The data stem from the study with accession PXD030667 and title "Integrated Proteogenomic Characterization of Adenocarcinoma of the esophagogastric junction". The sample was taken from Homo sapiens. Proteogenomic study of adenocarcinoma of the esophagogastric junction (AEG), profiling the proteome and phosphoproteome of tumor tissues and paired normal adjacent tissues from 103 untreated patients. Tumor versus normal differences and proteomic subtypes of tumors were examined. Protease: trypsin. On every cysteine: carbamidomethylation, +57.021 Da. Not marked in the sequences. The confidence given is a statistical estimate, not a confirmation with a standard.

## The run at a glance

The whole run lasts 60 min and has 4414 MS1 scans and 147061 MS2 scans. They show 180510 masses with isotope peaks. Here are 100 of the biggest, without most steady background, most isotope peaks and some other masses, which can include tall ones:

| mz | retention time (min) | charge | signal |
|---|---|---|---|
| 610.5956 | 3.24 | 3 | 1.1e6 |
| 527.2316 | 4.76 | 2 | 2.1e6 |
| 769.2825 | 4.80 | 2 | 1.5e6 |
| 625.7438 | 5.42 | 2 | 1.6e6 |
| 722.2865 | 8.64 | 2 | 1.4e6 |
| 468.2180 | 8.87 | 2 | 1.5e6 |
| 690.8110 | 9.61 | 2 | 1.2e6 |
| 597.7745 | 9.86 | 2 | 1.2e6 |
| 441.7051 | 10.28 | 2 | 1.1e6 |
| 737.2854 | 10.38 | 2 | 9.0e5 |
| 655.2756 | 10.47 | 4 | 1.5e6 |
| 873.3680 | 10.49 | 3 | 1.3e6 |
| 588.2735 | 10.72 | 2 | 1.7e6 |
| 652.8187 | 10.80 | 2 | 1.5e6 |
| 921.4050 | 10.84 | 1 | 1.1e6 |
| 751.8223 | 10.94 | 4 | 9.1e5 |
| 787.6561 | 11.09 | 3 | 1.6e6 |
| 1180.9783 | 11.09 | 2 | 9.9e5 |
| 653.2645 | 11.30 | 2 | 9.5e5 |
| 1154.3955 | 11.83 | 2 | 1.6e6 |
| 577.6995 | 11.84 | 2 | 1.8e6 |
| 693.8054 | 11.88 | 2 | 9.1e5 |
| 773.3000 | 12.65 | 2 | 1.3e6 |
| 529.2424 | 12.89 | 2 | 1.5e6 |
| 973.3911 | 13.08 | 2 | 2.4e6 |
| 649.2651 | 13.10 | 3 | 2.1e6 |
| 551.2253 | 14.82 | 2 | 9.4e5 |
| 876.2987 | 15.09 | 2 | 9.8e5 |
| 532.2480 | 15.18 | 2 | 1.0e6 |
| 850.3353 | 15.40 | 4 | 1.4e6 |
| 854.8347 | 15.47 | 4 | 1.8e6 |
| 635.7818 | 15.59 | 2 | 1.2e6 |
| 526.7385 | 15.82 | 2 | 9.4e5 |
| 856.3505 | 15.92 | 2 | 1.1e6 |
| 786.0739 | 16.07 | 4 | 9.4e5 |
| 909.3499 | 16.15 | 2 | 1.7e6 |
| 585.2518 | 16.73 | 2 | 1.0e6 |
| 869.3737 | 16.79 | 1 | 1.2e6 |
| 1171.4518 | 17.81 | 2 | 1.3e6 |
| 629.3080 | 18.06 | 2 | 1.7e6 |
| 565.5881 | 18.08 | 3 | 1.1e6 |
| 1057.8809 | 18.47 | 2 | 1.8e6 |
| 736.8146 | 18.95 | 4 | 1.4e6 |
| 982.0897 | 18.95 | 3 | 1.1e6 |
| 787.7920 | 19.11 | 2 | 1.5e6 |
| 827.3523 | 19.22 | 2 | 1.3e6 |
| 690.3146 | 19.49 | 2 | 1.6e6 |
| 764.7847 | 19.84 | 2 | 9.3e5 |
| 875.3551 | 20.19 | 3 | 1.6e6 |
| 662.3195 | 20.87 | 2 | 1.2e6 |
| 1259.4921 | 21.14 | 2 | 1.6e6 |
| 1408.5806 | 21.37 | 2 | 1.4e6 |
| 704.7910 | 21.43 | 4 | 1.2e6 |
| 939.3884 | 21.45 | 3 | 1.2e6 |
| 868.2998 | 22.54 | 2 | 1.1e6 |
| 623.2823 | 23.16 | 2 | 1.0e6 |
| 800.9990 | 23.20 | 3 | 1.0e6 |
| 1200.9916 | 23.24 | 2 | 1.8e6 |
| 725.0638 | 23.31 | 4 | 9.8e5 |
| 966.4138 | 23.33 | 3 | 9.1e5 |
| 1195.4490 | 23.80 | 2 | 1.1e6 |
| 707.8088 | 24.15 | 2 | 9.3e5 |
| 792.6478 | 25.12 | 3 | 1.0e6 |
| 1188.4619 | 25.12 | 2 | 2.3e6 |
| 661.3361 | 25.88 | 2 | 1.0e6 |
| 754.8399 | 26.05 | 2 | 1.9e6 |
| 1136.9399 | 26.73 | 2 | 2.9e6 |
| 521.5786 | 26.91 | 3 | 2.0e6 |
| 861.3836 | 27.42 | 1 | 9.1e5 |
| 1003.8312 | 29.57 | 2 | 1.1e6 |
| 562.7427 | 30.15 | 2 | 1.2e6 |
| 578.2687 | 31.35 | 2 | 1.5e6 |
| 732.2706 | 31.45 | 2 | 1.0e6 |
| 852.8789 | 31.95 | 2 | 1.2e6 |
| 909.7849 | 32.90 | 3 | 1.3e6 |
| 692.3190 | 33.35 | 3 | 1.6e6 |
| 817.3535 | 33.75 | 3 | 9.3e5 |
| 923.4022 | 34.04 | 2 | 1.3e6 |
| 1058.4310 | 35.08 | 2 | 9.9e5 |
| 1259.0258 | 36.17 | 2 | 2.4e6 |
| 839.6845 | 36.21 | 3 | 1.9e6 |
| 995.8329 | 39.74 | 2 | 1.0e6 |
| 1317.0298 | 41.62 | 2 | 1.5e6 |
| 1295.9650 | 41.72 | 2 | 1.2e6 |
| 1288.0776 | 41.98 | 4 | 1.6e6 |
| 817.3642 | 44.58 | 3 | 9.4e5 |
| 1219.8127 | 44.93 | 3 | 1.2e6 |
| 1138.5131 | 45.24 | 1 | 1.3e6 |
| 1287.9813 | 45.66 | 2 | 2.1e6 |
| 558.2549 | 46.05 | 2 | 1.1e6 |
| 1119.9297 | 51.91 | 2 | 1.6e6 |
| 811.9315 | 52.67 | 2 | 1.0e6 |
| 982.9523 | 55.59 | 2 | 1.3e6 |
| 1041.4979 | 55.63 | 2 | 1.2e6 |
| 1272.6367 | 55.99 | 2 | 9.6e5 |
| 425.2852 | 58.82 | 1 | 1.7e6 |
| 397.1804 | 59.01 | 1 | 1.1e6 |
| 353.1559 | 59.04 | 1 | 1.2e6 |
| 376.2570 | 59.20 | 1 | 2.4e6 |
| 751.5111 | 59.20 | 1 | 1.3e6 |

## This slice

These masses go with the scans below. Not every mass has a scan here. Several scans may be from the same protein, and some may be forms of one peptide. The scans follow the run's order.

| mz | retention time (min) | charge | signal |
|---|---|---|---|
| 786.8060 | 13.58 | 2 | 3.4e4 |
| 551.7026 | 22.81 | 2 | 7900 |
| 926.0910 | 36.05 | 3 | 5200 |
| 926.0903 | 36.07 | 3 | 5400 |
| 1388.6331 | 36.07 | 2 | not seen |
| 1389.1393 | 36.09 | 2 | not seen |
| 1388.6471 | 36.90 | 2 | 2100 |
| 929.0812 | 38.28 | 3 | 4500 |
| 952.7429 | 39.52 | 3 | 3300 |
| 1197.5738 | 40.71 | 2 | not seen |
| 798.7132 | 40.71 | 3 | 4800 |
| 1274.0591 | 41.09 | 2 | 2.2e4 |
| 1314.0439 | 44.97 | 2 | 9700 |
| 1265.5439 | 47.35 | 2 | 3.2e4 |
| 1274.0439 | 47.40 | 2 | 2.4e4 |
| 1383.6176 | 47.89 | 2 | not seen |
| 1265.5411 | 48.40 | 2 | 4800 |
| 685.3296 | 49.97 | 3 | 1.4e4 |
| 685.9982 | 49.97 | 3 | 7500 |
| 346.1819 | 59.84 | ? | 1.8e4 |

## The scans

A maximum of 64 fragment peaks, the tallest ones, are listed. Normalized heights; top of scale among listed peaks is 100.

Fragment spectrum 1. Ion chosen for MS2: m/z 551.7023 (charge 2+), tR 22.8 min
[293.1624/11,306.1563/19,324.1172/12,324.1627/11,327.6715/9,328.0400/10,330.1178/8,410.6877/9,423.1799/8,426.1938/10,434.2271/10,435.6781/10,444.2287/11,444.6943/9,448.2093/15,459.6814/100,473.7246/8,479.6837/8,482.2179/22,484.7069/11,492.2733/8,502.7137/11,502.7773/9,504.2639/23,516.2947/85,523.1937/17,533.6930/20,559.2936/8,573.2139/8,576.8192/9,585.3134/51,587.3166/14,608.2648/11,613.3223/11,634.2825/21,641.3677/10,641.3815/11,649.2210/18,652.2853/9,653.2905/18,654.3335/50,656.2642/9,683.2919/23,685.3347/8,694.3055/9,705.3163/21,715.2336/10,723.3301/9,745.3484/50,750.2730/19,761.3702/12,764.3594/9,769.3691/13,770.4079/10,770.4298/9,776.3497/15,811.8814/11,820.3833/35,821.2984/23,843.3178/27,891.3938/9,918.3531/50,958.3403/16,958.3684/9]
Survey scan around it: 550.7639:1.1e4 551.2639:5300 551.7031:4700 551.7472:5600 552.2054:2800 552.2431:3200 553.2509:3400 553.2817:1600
Best hit: GSDCS[Phospho]PIMR 99%
Marked peaks: y4 516.29, y5-H3PO4 585.31, y6-H3PO4 745.35, y6 843.32, y5 683.29, y2 306.16, y8(2+) 523.19, y7 958.34, precursor-H3PO4(2+) 502.71, y5-H3PO4(2+) 293.16, y7(2+) 479.68

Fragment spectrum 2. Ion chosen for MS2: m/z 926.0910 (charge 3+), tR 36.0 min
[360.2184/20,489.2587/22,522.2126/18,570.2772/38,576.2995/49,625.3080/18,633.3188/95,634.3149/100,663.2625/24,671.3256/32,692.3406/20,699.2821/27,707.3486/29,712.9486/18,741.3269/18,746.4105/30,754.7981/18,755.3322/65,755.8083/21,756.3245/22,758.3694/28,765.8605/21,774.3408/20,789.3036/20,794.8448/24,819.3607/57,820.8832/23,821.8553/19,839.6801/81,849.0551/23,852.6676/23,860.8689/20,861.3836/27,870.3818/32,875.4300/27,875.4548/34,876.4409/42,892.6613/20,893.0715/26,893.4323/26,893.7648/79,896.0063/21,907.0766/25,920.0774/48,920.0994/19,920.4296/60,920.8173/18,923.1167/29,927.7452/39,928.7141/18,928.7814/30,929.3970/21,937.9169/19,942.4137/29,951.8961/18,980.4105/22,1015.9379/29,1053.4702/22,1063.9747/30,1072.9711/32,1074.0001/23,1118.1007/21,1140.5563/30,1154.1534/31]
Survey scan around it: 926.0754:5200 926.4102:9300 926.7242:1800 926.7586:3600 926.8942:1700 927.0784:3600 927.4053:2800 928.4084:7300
Best hit: TKQEPSSQGSQS[Phospho]ALQTYELGSENVK 45% or TKQEPSSQGS[Phospho]QSALQTYELGSENVK 30% or T[Phospho]KQEPSSQGSQSALQTYELGSENVK 10% or TKQEPSS[Phospho]QGSQSALQTYELGSENVK 5%
Too few site-determining ions to place the modification firmly.
Marked peaks, taking the likeliest candidate: y11(2+) 634.31, y6 633.32, precursor-H3PO4(3+) iso1 893.76, b14(2+) 755.33, precursor-NH3(3+) 920.43, b15(2+) 819.36, y5 576.30, y10(2+) 570.28, y8 875.45, b6 671.33, y7 746.41, b19-NH3(2+) 1063.97, b17-H2O(2+) 942.41, b18(2+) 1015.94, b7 758.37, b16-NH3(2+) 861.38, precursor-H3PO4(3+) 893.43, b12(2+) 663.26, b16-H3PO4(2+) 820.88, y4 489.26, y19(2+) 1053.47, b16-H2O(2+) 860.87, y3 360.22, precursor-H2O(3+) 920.10, b7-NH3 741.33, y11-H2O(2+) 625.31

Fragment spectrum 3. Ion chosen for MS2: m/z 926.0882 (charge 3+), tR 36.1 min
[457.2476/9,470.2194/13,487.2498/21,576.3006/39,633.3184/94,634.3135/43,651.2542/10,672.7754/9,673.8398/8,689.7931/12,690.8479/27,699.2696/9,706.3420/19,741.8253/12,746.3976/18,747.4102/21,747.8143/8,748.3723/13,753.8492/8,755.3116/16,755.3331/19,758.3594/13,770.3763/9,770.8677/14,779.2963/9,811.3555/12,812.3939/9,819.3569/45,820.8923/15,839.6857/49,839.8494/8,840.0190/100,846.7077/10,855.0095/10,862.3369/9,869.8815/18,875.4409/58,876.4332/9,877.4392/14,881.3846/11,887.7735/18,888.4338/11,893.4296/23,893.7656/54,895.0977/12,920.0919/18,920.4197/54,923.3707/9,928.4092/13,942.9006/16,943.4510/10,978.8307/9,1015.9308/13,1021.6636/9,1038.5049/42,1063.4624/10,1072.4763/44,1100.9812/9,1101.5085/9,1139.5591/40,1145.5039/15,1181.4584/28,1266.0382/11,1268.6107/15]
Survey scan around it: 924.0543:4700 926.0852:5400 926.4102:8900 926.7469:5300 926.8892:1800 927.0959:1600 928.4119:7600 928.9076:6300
Best hit: TKQEPSSQGSQS[Phospho]ALQTYELGSENVK 50% or TKQEPSSQGS[Phospho]QSALQTYELGSENVK 40% or TKQEPSS[Phospho]QGSQSALQTYELGSENVK 5%
Too few site-determining ions to place the modification firmly.
Marked peaks, taking the likeliest candidate: y6 633.32, y8 875.44, precursor-NH3(3+) 920.42, precursor-H3PO4(3+) iso1 893.77, b15(2+) 819.36, b19(2+) 1072.48, y11(2+) 634.31, y9 1038.50, y10 1139.56, y5 576.30, y12(2+) 690.85, precursor-H3PO4(3+) 893.43, b4 487.25, b14(2+) 755.33, b14-H3PO4(2+) 706.34, y7 746.40, precursor-H2O(3+) 920.09, b16(2+) 869.88, b17-NH3(2+) 942.90, b16-H3PO4(2+) 820.89, y21(2+) 1145.50, b4-NH3 470.22, b7 758.36, b18(2+) 1015.93, b13-H2O(2+) 689.79, b23(2+) 1266.04, b19-H2O(2+) 1063.46, b9 943.45, b15-H3PO4(2+) 770.38, b20(2+) 1100.98

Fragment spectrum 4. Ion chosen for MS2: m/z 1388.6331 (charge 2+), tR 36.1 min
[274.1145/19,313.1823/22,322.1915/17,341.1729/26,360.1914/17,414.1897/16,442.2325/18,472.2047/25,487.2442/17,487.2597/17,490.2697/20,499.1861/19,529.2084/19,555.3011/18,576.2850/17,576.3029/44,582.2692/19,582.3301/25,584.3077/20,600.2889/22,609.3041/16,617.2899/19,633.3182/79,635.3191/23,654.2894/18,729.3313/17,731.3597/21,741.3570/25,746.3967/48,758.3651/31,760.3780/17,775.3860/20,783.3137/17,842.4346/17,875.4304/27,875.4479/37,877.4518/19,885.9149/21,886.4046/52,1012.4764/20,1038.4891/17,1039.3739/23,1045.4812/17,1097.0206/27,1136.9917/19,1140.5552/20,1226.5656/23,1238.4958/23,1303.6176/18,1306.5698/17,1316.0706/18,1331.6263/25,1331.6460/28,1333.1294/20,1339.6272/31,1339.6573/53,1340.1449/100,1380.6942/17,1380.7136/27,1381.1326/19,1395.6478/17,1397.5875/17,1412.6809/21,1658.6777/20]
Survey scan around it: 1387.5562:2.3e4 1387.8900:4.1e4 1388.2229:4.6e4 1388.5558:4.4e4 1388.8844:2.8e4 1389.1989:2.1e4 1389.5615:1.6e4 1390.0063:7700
Best hit: TKQEPSSQGS[Phospho]QSALQTYELGSENVK 55% or TKQEPSSQGSQS[Phospho]ALQTYELGSENVK 15% or TKQEPS[Phospho]SQGSQSALQTYELGSENVK 5% or TKQEPSS[Phospho]QGSQSALQTYELGSENVK 5%
Too few site-determining ions to place the modification firmly.
Marked peaks, taking the likeliest candidate: y6 633.32, precursor-H3PO4(2+) 1339.66, y7 746.40, y5 576.30, y8 875.45, b7 758.37, b11 1238.50, b5 584.31, b10-H3PO4 1012.48, y21-NH3(2+) 1136.99, y12 1380.69, b4 487.24, b24-H2O(2+) 1306.57

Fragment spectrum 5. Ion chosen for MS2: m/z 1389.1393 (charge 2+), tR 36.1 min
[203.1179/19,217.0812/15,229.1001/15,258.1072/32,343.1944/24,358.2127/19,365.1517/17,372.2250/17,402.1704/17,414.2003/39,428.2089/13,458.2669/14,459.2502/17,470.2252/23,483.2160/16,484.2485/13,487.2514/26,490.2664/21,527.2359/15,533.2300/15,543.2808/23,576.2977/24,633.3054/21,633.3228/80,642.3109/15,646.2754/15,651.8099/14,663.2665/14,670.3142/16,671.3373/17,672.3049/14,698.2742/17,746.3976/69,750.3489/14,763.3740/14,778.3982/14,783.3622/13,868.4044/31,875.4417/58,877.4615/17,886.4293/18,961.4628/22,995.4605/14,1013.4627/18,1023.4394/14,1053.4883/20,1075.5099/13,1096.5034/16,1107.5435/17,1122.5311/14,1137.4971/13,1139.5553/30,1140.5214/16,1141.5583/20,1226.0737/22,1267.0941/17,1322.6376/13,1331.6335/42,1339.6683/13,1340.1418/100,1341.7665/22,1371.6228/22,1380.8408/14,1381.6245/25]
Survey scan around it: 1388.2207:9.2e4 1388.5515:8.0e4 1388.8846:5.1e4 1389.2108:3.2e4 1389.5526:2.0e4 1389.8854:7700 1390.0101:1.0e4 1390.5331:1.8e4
Best hit: TKQEPSSQGSQS[Phospho]ALQTYELGSENVK via the M+1 peak 60% or TKQEPSSQGS[Phospho]QSALQTYELGSENVK via the M+1 peak 25%
Too few site-determining ions to place the modification firmly.
Marked peaks, taking the likeliest candidate: y6 633.32, y7 746.40, y8 875.44, b8-H2O 868.40, y10 1139.56, b4 487.25, y3-NH3 343.19, y5 576.30, b4-NH3 470.23, y19(2+) 1053.49, b3 358.21, b8 886.43, b10-NH3 1013.46, b6 671.34, b11-H2O 1140.52, y10-NH3 1122.53, b12(2+) 663.27, precursor-H3PO4(2+) 1339.67

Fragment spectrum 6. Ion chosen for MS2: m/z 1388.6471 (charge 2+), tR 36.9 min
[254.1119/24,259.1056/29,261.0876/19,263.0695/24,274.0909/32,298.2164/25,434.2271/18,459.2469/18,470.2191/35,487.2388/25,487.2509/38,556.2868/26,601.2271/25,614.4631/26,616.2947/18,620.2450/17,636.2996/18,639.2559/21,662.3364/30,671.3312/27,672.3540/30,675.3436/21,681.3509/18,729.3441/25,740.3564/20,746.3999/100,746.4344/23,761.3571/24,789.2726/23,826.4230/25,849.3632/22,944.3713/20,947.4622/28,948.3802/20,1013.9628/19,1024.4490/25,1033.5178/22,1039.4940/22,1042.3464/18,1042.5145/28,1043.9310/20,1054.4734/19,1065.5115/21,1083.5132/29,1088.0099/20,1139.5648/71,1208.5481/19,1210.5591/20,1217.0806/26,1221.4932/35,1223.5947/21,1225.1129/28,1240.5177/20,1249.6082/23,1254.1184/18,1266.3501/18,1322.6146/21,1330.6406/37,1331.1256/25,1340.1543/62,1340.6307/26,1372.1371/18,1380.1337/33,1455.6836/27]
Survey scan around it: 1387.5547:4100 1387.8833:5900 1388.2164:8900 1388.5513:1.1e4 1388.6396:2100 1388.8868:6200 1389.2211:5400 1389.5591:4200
Best hit: TKQEPSS[Phospho]QGSQSALQTYELGSENVK 40% or TKQEPSSQGSQS[Phospho]ALQTYELGSENVK 25% or TKQEPS[Phospho]SQGSQSALQTYELGSENVK 10% or TKQEPSSQGS[Phospho]QSALQTYELGSENVK 10%
Too few site-determining ions to place the modification firmly.
Marked peaks, taking the likeliest candidate: y7 746.40, y10 1139.56, b4 487.25, b4-NH3 470.22, b11-NH3 1221.49, precursor-NH3(2+) 1380.13, b6 671.33, b23-H3PO4(2+) 1217.08, y11-H2O 1249.61, b7-H3PO4 740.36, b8-H2O 948.38, y6-NH3 616.29

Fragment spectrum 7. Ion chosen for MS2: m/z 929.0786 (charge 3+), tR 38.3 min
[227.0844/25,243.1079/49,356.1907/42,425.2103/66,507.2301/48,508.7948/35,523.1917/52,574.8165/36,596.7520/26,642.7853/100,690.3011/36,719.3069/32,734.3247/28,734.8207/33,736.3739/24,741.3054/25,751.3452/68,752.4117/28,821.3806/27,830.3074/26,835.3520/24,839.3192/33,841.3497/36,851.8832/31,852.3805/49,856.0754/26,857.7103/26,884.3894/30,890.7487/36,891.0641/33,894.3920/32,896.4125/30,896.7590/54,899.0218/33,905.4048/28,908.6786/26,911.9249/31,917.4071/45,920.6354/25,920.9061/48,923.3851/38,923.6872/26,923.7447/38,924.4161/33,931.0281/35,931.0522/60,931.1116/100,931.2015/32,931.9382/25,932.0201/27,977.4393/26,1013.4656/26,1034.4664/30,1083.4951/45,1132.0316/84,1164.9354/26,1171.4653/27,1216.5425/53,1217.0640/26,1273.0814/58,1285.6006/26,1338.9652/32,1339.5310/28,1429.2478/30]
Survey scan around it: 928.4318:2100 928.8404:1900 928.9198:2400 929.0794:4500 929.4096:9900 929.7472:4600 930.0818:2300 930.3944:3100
Best hit: NQLS[Phospho]PVNIHPSYAPSSPSSSNSGSYK 90%
Marked peaks: y13(2+) 642.79, y22(2+) 1132.03, b13(2+) 751.35, b4-H3PO4 425.21, b4 523.19, b2 243.11, y17(2+) iso1 852.38, y10(2+) 507.23, b9 1083.50, b3 356.19, y25(3+) 891.06, b6 719.31, y17(2+) 851.88, precursor-H3PO4(3+) 896.41, y10 1013.47

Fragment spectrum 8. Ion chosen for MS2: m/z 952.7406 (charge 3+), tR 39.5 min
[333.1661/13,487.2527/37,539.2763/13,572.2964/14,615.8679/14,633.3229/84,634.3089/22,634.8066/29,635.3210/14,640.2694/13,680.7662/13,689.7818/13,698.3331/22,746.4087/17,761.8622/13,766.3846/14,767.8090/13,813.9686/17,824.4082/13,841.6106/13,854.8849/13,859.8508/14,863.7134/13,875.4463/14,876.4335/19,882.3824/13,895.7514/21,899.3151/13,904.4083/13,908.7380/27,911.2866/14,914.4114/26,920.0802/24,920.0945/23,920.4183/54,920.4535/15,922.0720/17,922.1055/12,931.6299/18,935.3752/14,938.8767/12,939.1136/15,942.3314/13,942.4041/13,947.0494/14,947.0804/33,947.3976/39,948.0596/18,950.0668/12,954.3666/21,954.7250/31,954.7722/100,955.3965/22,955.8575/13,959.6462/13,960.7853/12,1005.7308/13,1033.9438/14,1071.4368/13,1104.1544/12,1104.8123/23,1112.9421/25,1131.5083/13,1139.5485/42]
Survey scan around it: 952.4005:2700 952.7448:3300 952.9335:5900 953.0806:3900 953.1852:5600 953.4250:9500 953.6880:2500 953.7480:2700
Best hit: TKQEPSS[Phospho]QGSQS[Phospho]ALQTYELGSENVK 25% or TKQEPS[Phospho]SQGSQS[Phospho]ALQTYELGSENVK 20% or TKQEPSSQGS[Phospho]QS[Phospho]ALQTYELGSENVK 15% or TKQEPSS[Phospho]QGS[Phospho]QSALQTYELGSENVK 10%
Too few site-determining ions to place the modification firmly.
Marked peaks, taking the likeliest candidate: y6 633.32, y10 1139.55, b4 487.25, precursor-NH3(3+) 947.08, y11(2+) iso1 634.81, precursor-H3PO4(3+) 920.09, y11(2+) 634.31, y7 746.41, y8 875.45, b13-H3PO4(2+) 689.78, b17-H3PO4(2+) 942.40

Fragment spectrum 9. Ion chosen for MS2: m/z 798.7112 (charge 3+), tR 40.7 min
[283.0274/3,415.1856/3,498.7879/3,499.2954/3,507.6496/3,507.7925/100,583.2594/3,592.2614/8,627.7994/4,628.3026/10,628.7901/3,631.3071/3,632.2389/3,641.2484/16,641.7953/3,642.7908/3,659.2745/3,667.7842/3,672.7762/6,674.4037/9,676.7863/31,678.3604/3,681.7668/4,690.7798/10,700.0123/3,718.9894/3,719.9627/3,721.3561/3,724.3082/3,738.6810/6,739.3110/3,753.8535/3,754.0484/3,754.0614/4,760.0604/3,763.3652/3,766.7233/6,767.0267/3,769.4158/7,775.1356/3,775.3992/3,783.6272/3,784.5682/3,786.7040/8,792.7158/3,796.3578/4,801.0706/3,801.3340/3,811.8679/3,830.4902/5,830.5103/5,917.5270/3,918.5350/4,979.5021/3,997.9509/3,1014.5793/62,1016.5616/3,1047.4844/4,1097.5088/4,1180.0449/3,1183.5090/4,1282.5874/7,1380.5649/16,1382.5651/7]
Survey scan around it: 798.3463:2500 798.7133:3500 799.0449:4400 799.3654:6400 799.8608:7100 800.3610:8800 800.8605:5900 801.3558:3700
Best hit: VTTVAS[Phospho]HTSDSDVPSGVTEVVVK 25% or VTTVASHTS[Phospho]DSDVPSGVTEVVVK 25% or VTTVASHTSDS[Phospho]DVPSGVTEVVVK 20% or VTT[Phospho]VASHTSDSDVPSGVTEVVVK 10%
Too few site-determining ions to place the modification firmly.
Marked peaks, taking the likeliest candidate: y10(2+) 507.79, y10 1014.58, b12(2+) 641.25, b13 1380.56, b13(2+) 690.78, y6 674.40, b12-H3PO4(2+) 592.26, b13-H3PO4 1282.59, y8 830.49, y21(2+) 1097.51, b12-H3PO4 1183.51, b7-H3PO4 678.36, b14(2+) 739.31, y9 917.53, precursor-H2O(3+) 792.72, y10-H2O(2+) 498.79, b13-H3PO4(2+) 641.80, b12-H2O(2+) 632.24

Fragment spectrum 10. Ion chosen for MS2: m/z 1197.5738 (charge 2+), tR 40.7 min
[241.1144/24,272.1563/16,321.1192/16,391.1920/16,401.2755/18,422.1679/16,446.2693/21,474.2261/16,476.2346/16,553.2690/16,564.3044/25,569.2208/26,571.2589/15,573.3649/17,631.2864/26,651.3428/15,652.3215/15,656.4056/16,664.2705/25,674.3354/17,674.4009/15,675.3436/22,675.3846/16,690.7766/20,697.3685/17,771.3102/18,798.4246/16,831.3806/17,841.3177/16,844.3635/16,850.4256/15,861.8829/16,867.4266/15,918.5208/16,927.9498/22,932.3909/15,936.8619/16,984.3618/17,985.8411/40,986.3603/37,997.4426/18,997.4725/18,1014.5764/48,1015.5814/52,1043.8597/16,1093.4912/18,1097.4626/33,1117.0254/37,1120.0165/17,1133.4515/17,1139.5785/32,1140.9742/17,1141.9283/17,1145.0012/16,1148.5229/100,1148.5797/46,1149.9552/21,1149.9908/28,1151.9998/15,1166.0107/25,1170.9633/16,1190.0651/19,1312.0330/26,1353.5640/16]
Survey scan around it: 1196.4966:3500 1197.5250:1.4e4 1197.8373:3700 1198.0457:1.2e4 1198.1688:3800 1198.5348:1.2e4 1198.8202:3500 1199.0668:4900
Best hit: VTTVASHTSDS[Phospho]DVPSGVTEVVVK 20% or VTTVASHTS[Phospho]DSDVPSGVTEVVVK 15% or VTTVASHT[Phospho]SDSDVPSGVTEVVVK 10% or VTTVAS[Phospho]HTSDSDVPSGVTEVVVK 10%
Too few site-determining ions to place the modification firmly.
Marked peaks, taking the likeliest candidate: y10 iso1 1015.58, y10 1014.58, precursor-H3PO4(2+) 1148.58, b13(2+) 690.78, y19(2+) 997.47, y5 573.36, y6-H2O 656.41, y6 674.40

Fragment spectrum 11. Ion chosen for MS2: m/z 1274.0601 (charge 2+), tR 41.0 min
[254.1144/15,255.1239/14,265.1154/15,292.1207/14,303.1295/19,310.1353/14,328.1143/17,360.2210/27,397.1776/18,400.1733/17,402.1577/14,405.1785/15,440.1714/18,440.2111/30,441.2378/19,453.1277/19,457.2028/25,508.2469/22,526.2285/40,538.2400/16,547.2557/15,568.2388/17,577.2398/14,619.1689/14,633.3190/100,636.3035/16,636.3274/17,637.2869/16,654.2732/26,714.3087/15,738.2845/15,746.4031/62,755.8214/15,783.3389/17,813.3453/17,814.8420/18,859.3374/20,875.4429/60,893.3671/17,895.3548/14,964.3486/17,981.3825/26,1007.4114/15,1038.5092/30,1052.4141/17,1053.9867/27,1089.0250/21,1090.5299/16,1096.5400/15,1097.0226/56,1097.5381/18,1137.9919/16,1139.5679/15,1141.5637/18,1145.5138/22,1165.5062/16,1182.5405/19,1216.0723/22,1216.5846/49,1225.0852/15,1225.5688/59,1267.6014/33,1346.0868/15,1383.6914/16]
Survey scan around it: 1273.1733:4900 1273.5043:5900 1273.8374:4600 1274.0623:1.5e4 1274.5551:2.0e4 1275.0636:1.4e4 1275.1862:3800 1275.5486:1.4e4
Best hit: QEPSSQGSQS[Phospho]ALQTYELGSENVK 50% or QEPSSQGS[Phospho]QSALQTYELGSENVK 25% or QEPSS[Phospho]QGSQSALQTYELGSENVK 5%
Too few site-determining ions to place the modification firmly.
Marked peaks, taking the likeliest candidate: y6 633.32, y7 746.40, y8 875.44, y11 1267.60, y9 1038.51, y3 360.22, internal PSSQG 457.20, y21(2+) 1145.51, internal SSQ 303.13, b12-H3PO4 1182.54, b8-H2O 783.34, b7 714.31, y21-H3PO4(2+) 1096.54, precursor-H3PO4(2+) 1225.09, y10 1139.57

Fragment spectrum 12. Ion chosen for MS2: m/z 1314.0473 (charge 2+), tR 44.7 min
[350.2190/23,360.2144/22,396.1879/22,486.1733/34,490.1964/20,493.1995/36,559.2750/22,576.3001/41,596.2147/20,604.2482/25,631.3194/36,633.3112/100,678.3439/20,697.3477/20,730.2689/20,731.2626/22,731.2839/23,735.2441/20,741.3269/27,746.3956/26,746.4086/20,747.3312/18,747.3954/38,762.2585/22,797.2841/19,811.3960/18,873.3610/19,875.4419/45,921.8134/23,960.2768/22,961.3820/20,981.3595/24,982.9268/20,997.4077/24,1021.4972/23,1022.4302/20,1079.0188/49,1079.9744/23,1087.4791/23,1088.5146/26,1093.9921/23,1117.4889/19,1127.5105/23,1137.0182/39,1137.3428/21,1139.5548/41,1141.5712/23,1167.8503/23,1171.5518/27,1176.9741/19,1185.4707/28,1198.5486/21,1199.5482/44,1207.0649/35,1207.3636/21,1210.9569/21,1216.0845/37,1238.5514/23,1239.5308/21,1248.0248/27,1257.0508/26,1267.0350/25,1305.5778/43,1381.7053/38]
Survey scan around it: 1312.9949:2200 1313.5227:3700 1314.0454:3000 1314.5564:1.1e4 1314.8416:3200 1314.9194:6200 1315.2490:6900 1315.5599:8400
Best hit: QEPSS[Phospho]QGSQS[Phospho]ALQTYELGSENVK 15% or QEPS[Phospho]SQGSQS[Phospho]ALQTYELGSENVK 15% or QEPSSQGS[Phospho]QS[Phospho]ALQTYELGSENVK 10% or QEPSS[Phospho]QGS[Phospho]QSALQTYELGSENVK 5%
Too few site-determining ions to place the modification firmly.
Marked peaks, taking the likeliest candidate: y6 633.31, y8 875.44, y5 576.30, y10 1139.55, y9-NH3 1021.50, y5-NH3 559.28, y7 746.41, y21-NH3(2+) 1176.97

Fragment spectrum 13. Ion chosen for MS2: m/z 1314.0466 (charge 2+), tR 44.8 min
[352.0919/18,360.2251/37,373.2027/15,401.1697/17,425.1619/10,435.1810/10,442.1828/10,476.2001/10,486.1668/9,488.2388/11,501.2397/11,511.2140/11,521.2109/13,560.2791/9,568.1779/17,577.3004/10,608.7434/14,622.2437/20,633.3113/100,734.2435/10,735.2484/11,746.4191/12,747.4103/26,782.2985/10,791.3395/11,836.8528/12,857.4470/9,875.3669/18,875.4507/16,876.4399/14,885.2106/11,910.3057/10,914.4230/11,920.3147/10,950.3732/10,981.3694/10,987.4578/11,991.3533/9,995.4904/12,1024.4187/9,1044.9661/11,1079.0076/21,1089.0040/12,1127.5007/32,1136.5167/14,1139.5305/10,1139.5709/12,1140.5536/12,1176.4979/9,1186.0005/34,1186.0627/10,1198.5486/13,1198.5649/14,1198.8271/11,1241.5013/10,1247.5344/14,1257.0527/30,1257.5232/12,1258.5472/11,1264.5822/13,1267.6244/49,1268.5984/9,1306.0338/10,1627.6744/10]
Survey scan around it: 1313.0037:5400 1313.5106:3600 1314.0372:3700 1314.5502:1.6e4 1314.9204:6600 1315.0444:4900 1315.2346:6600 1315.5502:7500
Best hit: QEPSS[Phospho]QGS[Phospho]QSALQTYELGSENVK 25% or QEPSS[Phospho]QGSQS[Phospho]ALQTYELGSENVK 25% or QEPSSQGS[Phospho]QS[Phospho]ALQTYELGSENVK 15% or QEPS[Phospho]SQGS[Phospho]QSALQTYELGSENVK 10%
Too few site-determining ions to place the modification firmly.
Marked peaks, taking the likeliest candidate: y6 633.31, y11 1267.62, y3 360.23, internal PSS[Phospho] 352.09, y8 875.45, y21-H3PO4(2+) 1136.52, y10 1139.57, y7 746.42, b5-H3PO4 511.21, y22-NH3(2+) 1241.50, b4-NH3 425.16, b9-H3PO4 991.35, y8-H2O 857.45, y21-H2O(2+) 1176.50

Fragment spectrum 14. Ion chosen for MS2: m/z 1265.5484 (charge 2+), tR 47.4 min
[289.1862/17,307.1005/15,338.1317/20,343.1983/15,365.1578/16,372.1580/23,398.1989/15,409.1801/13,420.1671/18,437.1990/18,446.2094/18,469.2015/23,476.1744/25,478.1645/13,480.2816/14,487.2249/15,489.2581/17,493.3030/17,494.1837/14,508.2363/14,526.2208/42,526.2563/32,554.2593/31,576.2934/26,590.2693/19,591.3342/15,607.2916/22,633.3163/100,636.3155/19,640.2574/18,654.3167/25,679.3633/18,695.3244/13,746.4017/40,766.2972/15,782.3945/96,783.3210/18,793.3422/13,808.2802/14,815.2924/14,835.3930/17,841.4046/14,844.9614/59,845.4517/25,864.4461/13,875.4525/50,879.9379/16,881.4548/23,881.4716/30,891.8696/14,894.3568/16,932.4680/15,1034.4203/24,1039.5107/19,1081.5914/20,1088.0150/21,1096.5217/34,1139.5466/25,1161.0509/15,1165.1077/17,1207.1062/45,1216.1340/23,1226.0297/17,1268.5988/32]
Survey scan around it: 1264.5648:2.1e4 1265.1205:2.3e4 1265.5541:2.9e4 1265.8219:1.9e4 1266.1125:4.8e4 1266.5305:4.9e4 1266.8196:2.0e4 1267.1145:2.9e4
Best hit: [Gln->pyro-Glu]-QEPSSQGS[Phospho]QSALQTYELGSENVK 45% or [Gln->pyro-Glu]-QEPS[Phospho]SQGSQSALQTYELGSENVK 20% or [Gln->pyro-Glu]-QEPSS[Phospho]QGSQSALQTYELGSENVK 15% or [Gln->pyro-Glu]-QEPSSQGSQS[Phospho]ALQTYELGSENVK 15%
Too few site-determining ions to place the modification firmly.
Marked peaks, taking the likeliest candidate: y6 633.32, y8 875.45, y7 746.40, y21-H3PO4(2+) 1096.52, y5 576.29, y10 1139.55, b3 338.13, b6 640.26, y4 489.26, b9-H3PO4 894.36, b8-H3PO4 766.30, y3-NH3 343.20, y22-H3PO4(2+) 1161.05, b5-H2O 494.18

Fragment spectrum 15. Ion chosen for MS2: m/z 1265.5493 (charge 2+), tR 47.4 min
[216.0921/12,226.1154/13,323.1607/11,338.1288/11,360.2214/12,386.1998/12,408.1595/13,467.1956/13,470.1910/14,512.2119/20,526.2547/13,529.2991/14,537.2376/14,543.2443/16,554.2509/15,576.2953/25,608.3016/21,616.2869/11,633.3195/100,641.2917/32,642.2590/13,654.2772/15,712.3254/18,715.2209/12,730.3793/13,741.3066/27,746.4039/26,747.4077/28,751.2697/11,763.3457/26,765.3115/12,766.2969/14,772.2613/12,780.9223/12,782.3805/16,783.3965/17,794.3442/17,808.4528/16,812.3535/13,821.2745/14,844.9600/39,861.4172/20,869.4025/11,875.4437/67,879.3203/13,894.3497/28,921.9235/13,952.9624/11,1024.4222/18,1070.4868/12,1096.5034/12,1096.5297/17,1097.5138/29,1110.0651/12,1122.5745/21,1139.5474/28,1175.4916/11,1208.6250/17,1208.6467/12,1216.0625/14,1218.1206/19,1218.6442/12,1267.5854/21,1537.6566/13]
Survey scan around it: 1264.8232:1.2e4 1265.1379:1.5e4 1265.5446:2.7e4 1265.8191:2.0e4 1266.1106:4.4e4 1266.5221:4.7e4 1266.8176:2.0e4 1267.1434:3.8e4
Best hit: [Gln->pyro-Glu]-QEPSSQGS[Phospho]QSALQTYELGSENVK 40% or [Gln->pyro-Glu]-QEPS[Phospho]SQGSQSALQTYELGSENVK 25% or [Gln->pyro-Glu]-QEPSS[Phospho]QGSQSALQTYELGSENVK 15% or [Gln->pyro-Glu]-QEPSSQGSQS[Phospho]ALQTYELGSENVK 10%
Too few site-determining ions to place the modification firmly.
Marked peaks, taking the likeliest candidate: y6 633.32, y8 875.44, b9-H3PO4 894.35, y10 1139.55, y7 746.40, y5 576.30, y11 1267.59, y21-H3PO4(2+) 1096.53, b8-H3PO4 766.30, y3 360.22, b3 338.13, y6-NH3 616.29

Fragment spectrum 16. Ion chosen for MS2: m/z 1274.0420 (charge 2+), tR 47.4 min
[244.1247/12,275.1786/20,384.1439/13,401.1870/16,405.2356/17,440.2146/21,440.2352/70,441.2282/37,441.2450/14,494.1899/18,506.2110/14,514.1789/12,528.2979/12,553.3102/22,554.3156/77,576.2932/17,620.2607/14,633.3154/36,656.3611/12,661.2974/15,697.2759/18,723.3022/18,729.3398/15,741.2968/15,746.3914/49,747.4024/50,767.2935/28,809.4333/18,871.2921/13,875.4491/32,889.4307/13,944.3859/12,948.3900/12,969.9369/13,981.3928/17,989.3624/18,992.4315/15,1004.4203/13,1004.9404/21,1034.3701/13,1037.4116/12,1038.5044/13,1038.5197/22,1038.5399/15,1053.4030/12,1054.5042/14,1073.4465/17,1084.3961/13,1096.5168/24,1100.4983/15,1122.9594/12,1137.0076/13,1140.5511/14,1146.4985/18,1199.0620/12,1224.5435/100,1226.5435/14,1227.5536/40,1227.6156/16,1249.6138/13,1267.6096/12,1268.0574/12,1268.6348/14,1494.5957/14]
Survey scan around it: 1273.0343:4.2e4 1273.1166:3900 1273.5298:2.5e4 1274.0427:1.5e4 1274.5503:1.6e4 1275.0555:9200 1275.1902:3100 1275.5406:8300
Best hit: QEPSSQGSQS[Phospho]ALQTYELGSENVK 60% or QEPSSQGS[Phospho]QSALQTYELGSENVK 20%
Too few site-determining ions to place the modification firmly.
Marked peaks, taking the likeliest candidate: y7 746.39, y6 633.32, y8 875.45, y21-H3PO4(2+) 1096.52, b7-NH3 697.28, y5 576.29, y11-H2O 1249.61, y21-NH3(2+) 1137.01, y9 1038.50, y11 1267.61

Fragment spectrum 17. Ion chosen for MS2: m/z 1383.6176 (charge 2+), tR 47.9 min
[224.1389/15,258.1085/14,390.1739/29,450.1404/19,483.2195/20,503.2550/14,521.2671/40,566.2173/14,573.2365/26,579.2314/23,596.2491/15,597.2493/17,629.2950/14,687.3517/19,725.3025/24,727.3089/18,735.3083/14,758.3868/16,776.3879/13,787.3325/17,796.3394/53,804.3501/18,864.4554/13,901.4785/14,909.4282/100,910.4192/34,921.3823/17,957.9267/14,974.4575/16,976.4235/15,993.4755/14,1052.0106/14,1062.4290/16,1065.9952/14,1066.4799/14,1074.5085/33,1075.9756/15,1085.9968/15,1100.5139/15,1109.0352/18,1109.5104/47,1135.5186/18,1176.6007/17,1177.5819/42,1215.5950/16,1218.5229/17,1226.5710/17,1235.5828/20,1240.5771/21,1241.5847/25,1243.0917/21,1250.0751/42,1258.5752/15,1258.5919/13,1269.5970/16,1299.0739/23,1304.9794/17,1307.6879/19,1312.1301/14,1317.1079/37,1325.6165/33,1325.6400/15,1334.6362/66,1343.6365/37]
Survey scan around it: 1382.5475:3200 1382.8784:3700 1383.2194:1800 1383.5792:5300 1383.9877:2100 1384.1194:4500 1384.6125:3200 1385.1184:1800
Best hit: IGPPSS[Phospho]PSATDKEENPAVLAENCFR 65% or IGPPS[Phospho]SPSATDKEENPAVLAENCFR 20%
Too few site-determining ions to place the modification firmly.
Marked peaks, taking the likeliest candidate: y7 909.43, precursor-H3PO4(2+) 1334.64, y6 796.34, b6-H3PO4 521.27, y19(2+) 1074.51, y5 725.30, y4-NH3 579.23, y20-H3PO4(2+) 1109.04, b12 1218.52, b15-NH3(2+) 787.33, y10 1176.60, b21(2+) 1086.00, y4 596.25, y19-NH3(2+) 1066.00, b9-H3PO4 776.39

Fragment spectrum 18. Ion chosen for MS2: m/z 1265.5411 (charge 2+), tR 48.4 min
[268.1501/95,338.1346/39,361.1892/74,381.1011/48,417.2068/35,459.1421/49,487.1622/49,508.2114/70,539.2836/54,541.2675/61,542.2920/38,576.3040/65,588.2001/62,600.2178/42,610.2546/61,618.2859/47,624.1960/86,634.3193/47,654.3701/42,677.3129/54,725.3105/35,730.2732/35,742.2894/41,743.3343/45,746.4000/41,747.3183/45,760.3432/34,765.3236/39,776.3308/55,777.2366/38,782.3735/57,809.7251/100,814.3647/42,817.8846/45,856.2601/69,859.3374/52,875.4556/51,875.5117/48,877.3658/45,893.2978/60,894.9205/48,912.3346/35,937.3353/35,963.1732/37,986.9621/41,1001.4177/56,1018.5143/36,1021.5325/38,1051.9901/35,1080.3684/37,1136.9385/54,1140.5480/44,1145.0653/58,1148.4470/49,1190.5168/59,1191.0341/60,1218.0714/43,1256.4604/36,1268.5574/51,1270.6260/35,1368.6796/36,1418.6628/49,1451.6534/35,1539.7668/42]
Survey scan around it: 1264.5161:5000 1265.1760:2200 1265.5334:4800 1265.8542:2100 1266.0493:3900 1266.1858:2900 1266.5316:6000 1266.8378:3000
Best hit: [Gln->pyro-Glu]-QEPSSQGSQSALQT[Phospho]YELGSENVK 20% or [Gln->pyro-Glu]-QEPSSQGSQS[Phospho]ALQTYELGSENVK 15% or [Gln->pyro-Glu]-QEPS[Phospho]SQGSQSALQTYELGSENVK 10% or PTQPLRLCAQYSDFGCCDEGR 10%
Marked peaks, taking the likeliest candidate: y5 576.30, y8 875.46, y7 746.40, b3 338.13

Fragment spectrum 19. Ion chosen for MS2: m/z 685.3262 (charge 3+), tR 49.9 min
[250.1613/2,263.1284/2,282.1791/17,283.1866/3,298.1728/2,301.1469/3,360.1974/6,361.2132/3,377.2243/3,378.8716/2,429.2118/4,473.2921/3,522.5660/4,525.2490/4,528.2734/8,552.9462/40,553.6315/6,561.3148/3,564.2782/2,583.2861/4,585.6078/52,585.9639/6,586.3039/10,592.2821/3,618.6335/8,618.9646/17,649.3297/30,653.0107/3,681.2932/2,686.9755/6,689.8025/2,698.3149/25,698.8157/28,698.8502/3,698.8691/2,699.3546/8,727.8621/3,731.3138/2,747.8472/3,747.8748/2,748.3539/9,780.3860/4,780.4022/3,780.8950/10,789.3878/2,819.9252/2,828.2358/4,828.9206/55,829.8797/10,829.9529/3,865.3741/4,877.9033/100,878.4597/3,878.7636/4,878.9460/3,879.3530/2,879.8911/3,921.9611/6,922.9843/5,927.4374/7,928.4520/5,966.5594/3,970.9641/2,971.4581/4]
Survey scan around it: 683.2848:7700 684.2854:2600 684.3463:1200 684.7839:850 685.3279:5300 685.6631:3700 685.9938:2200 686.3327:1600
Best hit: LSVPYVPQVTDEDRLS[Phospho]R 75% or LSVPYVPQVT[Phospho]DEDRLSR 15%
Too few site-determining ions to place the modification firmly.
Marked peaks, taking the likeliest candidate: y14(2+) 877.90, y14-H3PO4(2+) 828.92, y14(3+) 585.61, y11-H3PO4(2+) 649.33, y11(2+) iso1 698.82, y11(2+) 698.31, b3-H2O 282.18, y15(2+) 927.44, y16-H3PO4(2+) 921.96, y16(2+) iso1 971.46, y13-H3PO4(2+) 780.39, y12(2+) 747.85, y11-NH3(2+) 689.80, y16(2+) 970.96

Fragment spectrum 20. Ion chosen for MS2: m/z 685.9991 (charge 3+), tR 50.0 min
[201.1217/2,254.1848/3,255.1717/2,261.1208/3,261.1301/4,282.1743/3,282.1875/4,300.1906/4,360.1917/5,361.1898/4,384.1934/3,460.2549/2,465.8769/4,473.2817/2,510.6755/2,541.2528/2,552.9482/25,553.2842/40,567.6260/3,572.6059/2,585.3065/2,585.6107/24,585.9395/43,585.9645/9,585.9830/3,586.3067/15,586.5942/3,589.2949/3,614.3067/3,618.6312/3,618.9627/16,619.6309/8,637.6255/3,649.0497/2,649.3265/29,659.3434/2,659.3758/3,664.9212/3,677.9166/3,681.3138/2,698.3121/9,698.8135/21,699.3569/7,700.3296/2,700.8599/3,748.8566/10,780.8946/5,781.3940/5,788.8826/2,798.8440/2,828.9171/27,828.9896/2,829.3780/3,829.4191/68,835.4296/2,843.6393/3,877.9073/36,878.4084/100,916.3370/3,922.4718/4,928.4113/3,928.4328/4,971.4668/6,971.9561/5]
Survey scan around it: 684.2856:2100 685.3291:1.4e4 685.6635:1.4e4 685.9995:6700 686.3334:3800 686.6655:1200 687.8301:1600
Best hit: LSVPYVPQVTDEDRLS[Phospho]R via the M+2 peak 55% or LSVPYVPQVT[Phospho]DEDRLSR via the M+2 peak 10%
Too few site-determining ions to place the modification firmly.
Marked peaks, taking the likeliest candidate: y14(2+) iso1 878.41, y14-H3PO4(2+) iso1 829.42, y14(2+) 877.91, y11-H3PO4(2+) 649.33, y14-H3PO4(2+) 828.92, y11(2+) iso1 698.81, y15(3+) iso1 618.96, y11(2+) 698.31, b3 300.19, y13(2+) 829.38, b6 659.38, y15(3+) 618.63, b2 201.12

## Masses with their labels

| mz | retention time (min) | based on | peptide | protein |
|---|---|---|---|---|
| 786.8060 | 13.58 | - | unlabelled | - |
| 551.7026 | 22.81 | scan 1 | GSDCS[Phospho]PIMR | SYBU |
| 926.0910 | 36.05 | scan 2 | TKQEPSSQGSQS[Phospho]ALQTYELGSENVK (site uncertain) | TMEM154 |
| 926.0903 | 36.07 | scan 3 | TKQEPSSQGSQS[Phospho]ALQTYELGSENVK (site uncertain) | TMEM154 |
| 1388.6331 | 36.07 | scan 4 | TKQEPSSQGS[Phospho]QSALQTYELGSENVK (site uncertain) | TMEM154 |
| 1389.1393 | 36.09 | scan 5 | TKQEPSSQGSQS[Phospho]ALQTYELGSENVK via the M+1 peak (site uncertain) | TMEM154 |
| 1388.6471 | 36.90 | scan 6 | TKQEPSS[Phospho]QGSQSALQTYELGSENVK (site uncertain) | TMEM154 |
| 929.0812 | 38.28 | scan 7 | NQLS[Phospho]PVNIHPSYAPSSPSSSNSGSYK | SYBU |
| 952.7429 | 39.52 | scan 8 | TKQEPSS[Phospho]QGSQS[Phospho]ALQTYELGSENVK (only a guess) | TMEM154, if the peptide is right |
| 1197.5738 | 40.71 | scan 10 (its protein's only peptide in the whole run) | VTTVASHTSDS[Phospho]DVPSGVTEVVVK (only a guess) | CLU, if the peptide is right (rests on one peptide) |
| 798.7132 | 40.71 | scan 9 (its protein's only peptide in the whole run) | VTTVAS[Phospho]HTSDSDVPSGVTEVVVK (only a guess) | CLU, if the peptide is right (rests on one peptide) |
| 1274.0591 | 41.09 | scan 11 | QEPSSQGSQS[Phospho]ALQTYELGSENVK (site uncertain) | TMEM154 |
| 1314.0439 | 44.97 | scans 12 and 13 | QEPSS[Phospho]QGS[Phospho]QSALQTYELGSENVK (only a guess) | TMEM154, if the peptide is right |
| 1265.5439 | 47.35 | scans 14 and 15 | [Gln->pyro-Glu]-QEPSSQGS[Phospho]QSALQTYELGSENVK (site uncertain) | TMEM154 |
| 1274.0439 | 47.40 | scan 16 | QEPSSQGSQS[Phospho]ALQTYELGSENVK (site uncertain) | TMEM154 |
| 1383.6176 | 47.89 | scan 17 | IGPPSS[Phospho]PSATDKEENPAVLAENCFR (site uncertain) | EFR3A |
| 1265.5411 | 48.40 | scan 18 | [Gln->pyro-Glu]-QEPSSQGSQSALQT[Phospho]YELGSENVK (only a guess) | TMEM154, if the peptide is right |
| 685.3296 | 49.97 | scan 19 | LSVPYVPQVTDEDRLS[Phospho]R (site uncertain) | EFR3A |
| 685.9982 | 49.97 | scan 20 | LSVPYVPQVTDEDRLS[Phospho]R via the M+2 peak (uncertain) | EFR3A, if the peptide is right |
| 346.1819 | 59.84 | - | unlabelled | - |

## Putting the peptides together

- Scans 1 and 7: 2 peptides of Syntabulin (SYBU, Q9NX95). These scans cover residues 211-245 of its 663 residues.
- Scans 2, 3, 4, 5, 6, 11, 14, 15 and 16: 2 peptides of Transmembrane protein 154 (TMEM154, Q6P9G4). These scans cover residues 106-130 of its 183 residues. Scans 8, 12, 13 and 18 may belong here too.
- Scans 17 and 19: 2 peptides of Protein EFR3 homolog A (EFR3A, Q14156). These scans cover residues 215-239 and 679-695 of its 821 residues. Scan 20 may belong here too.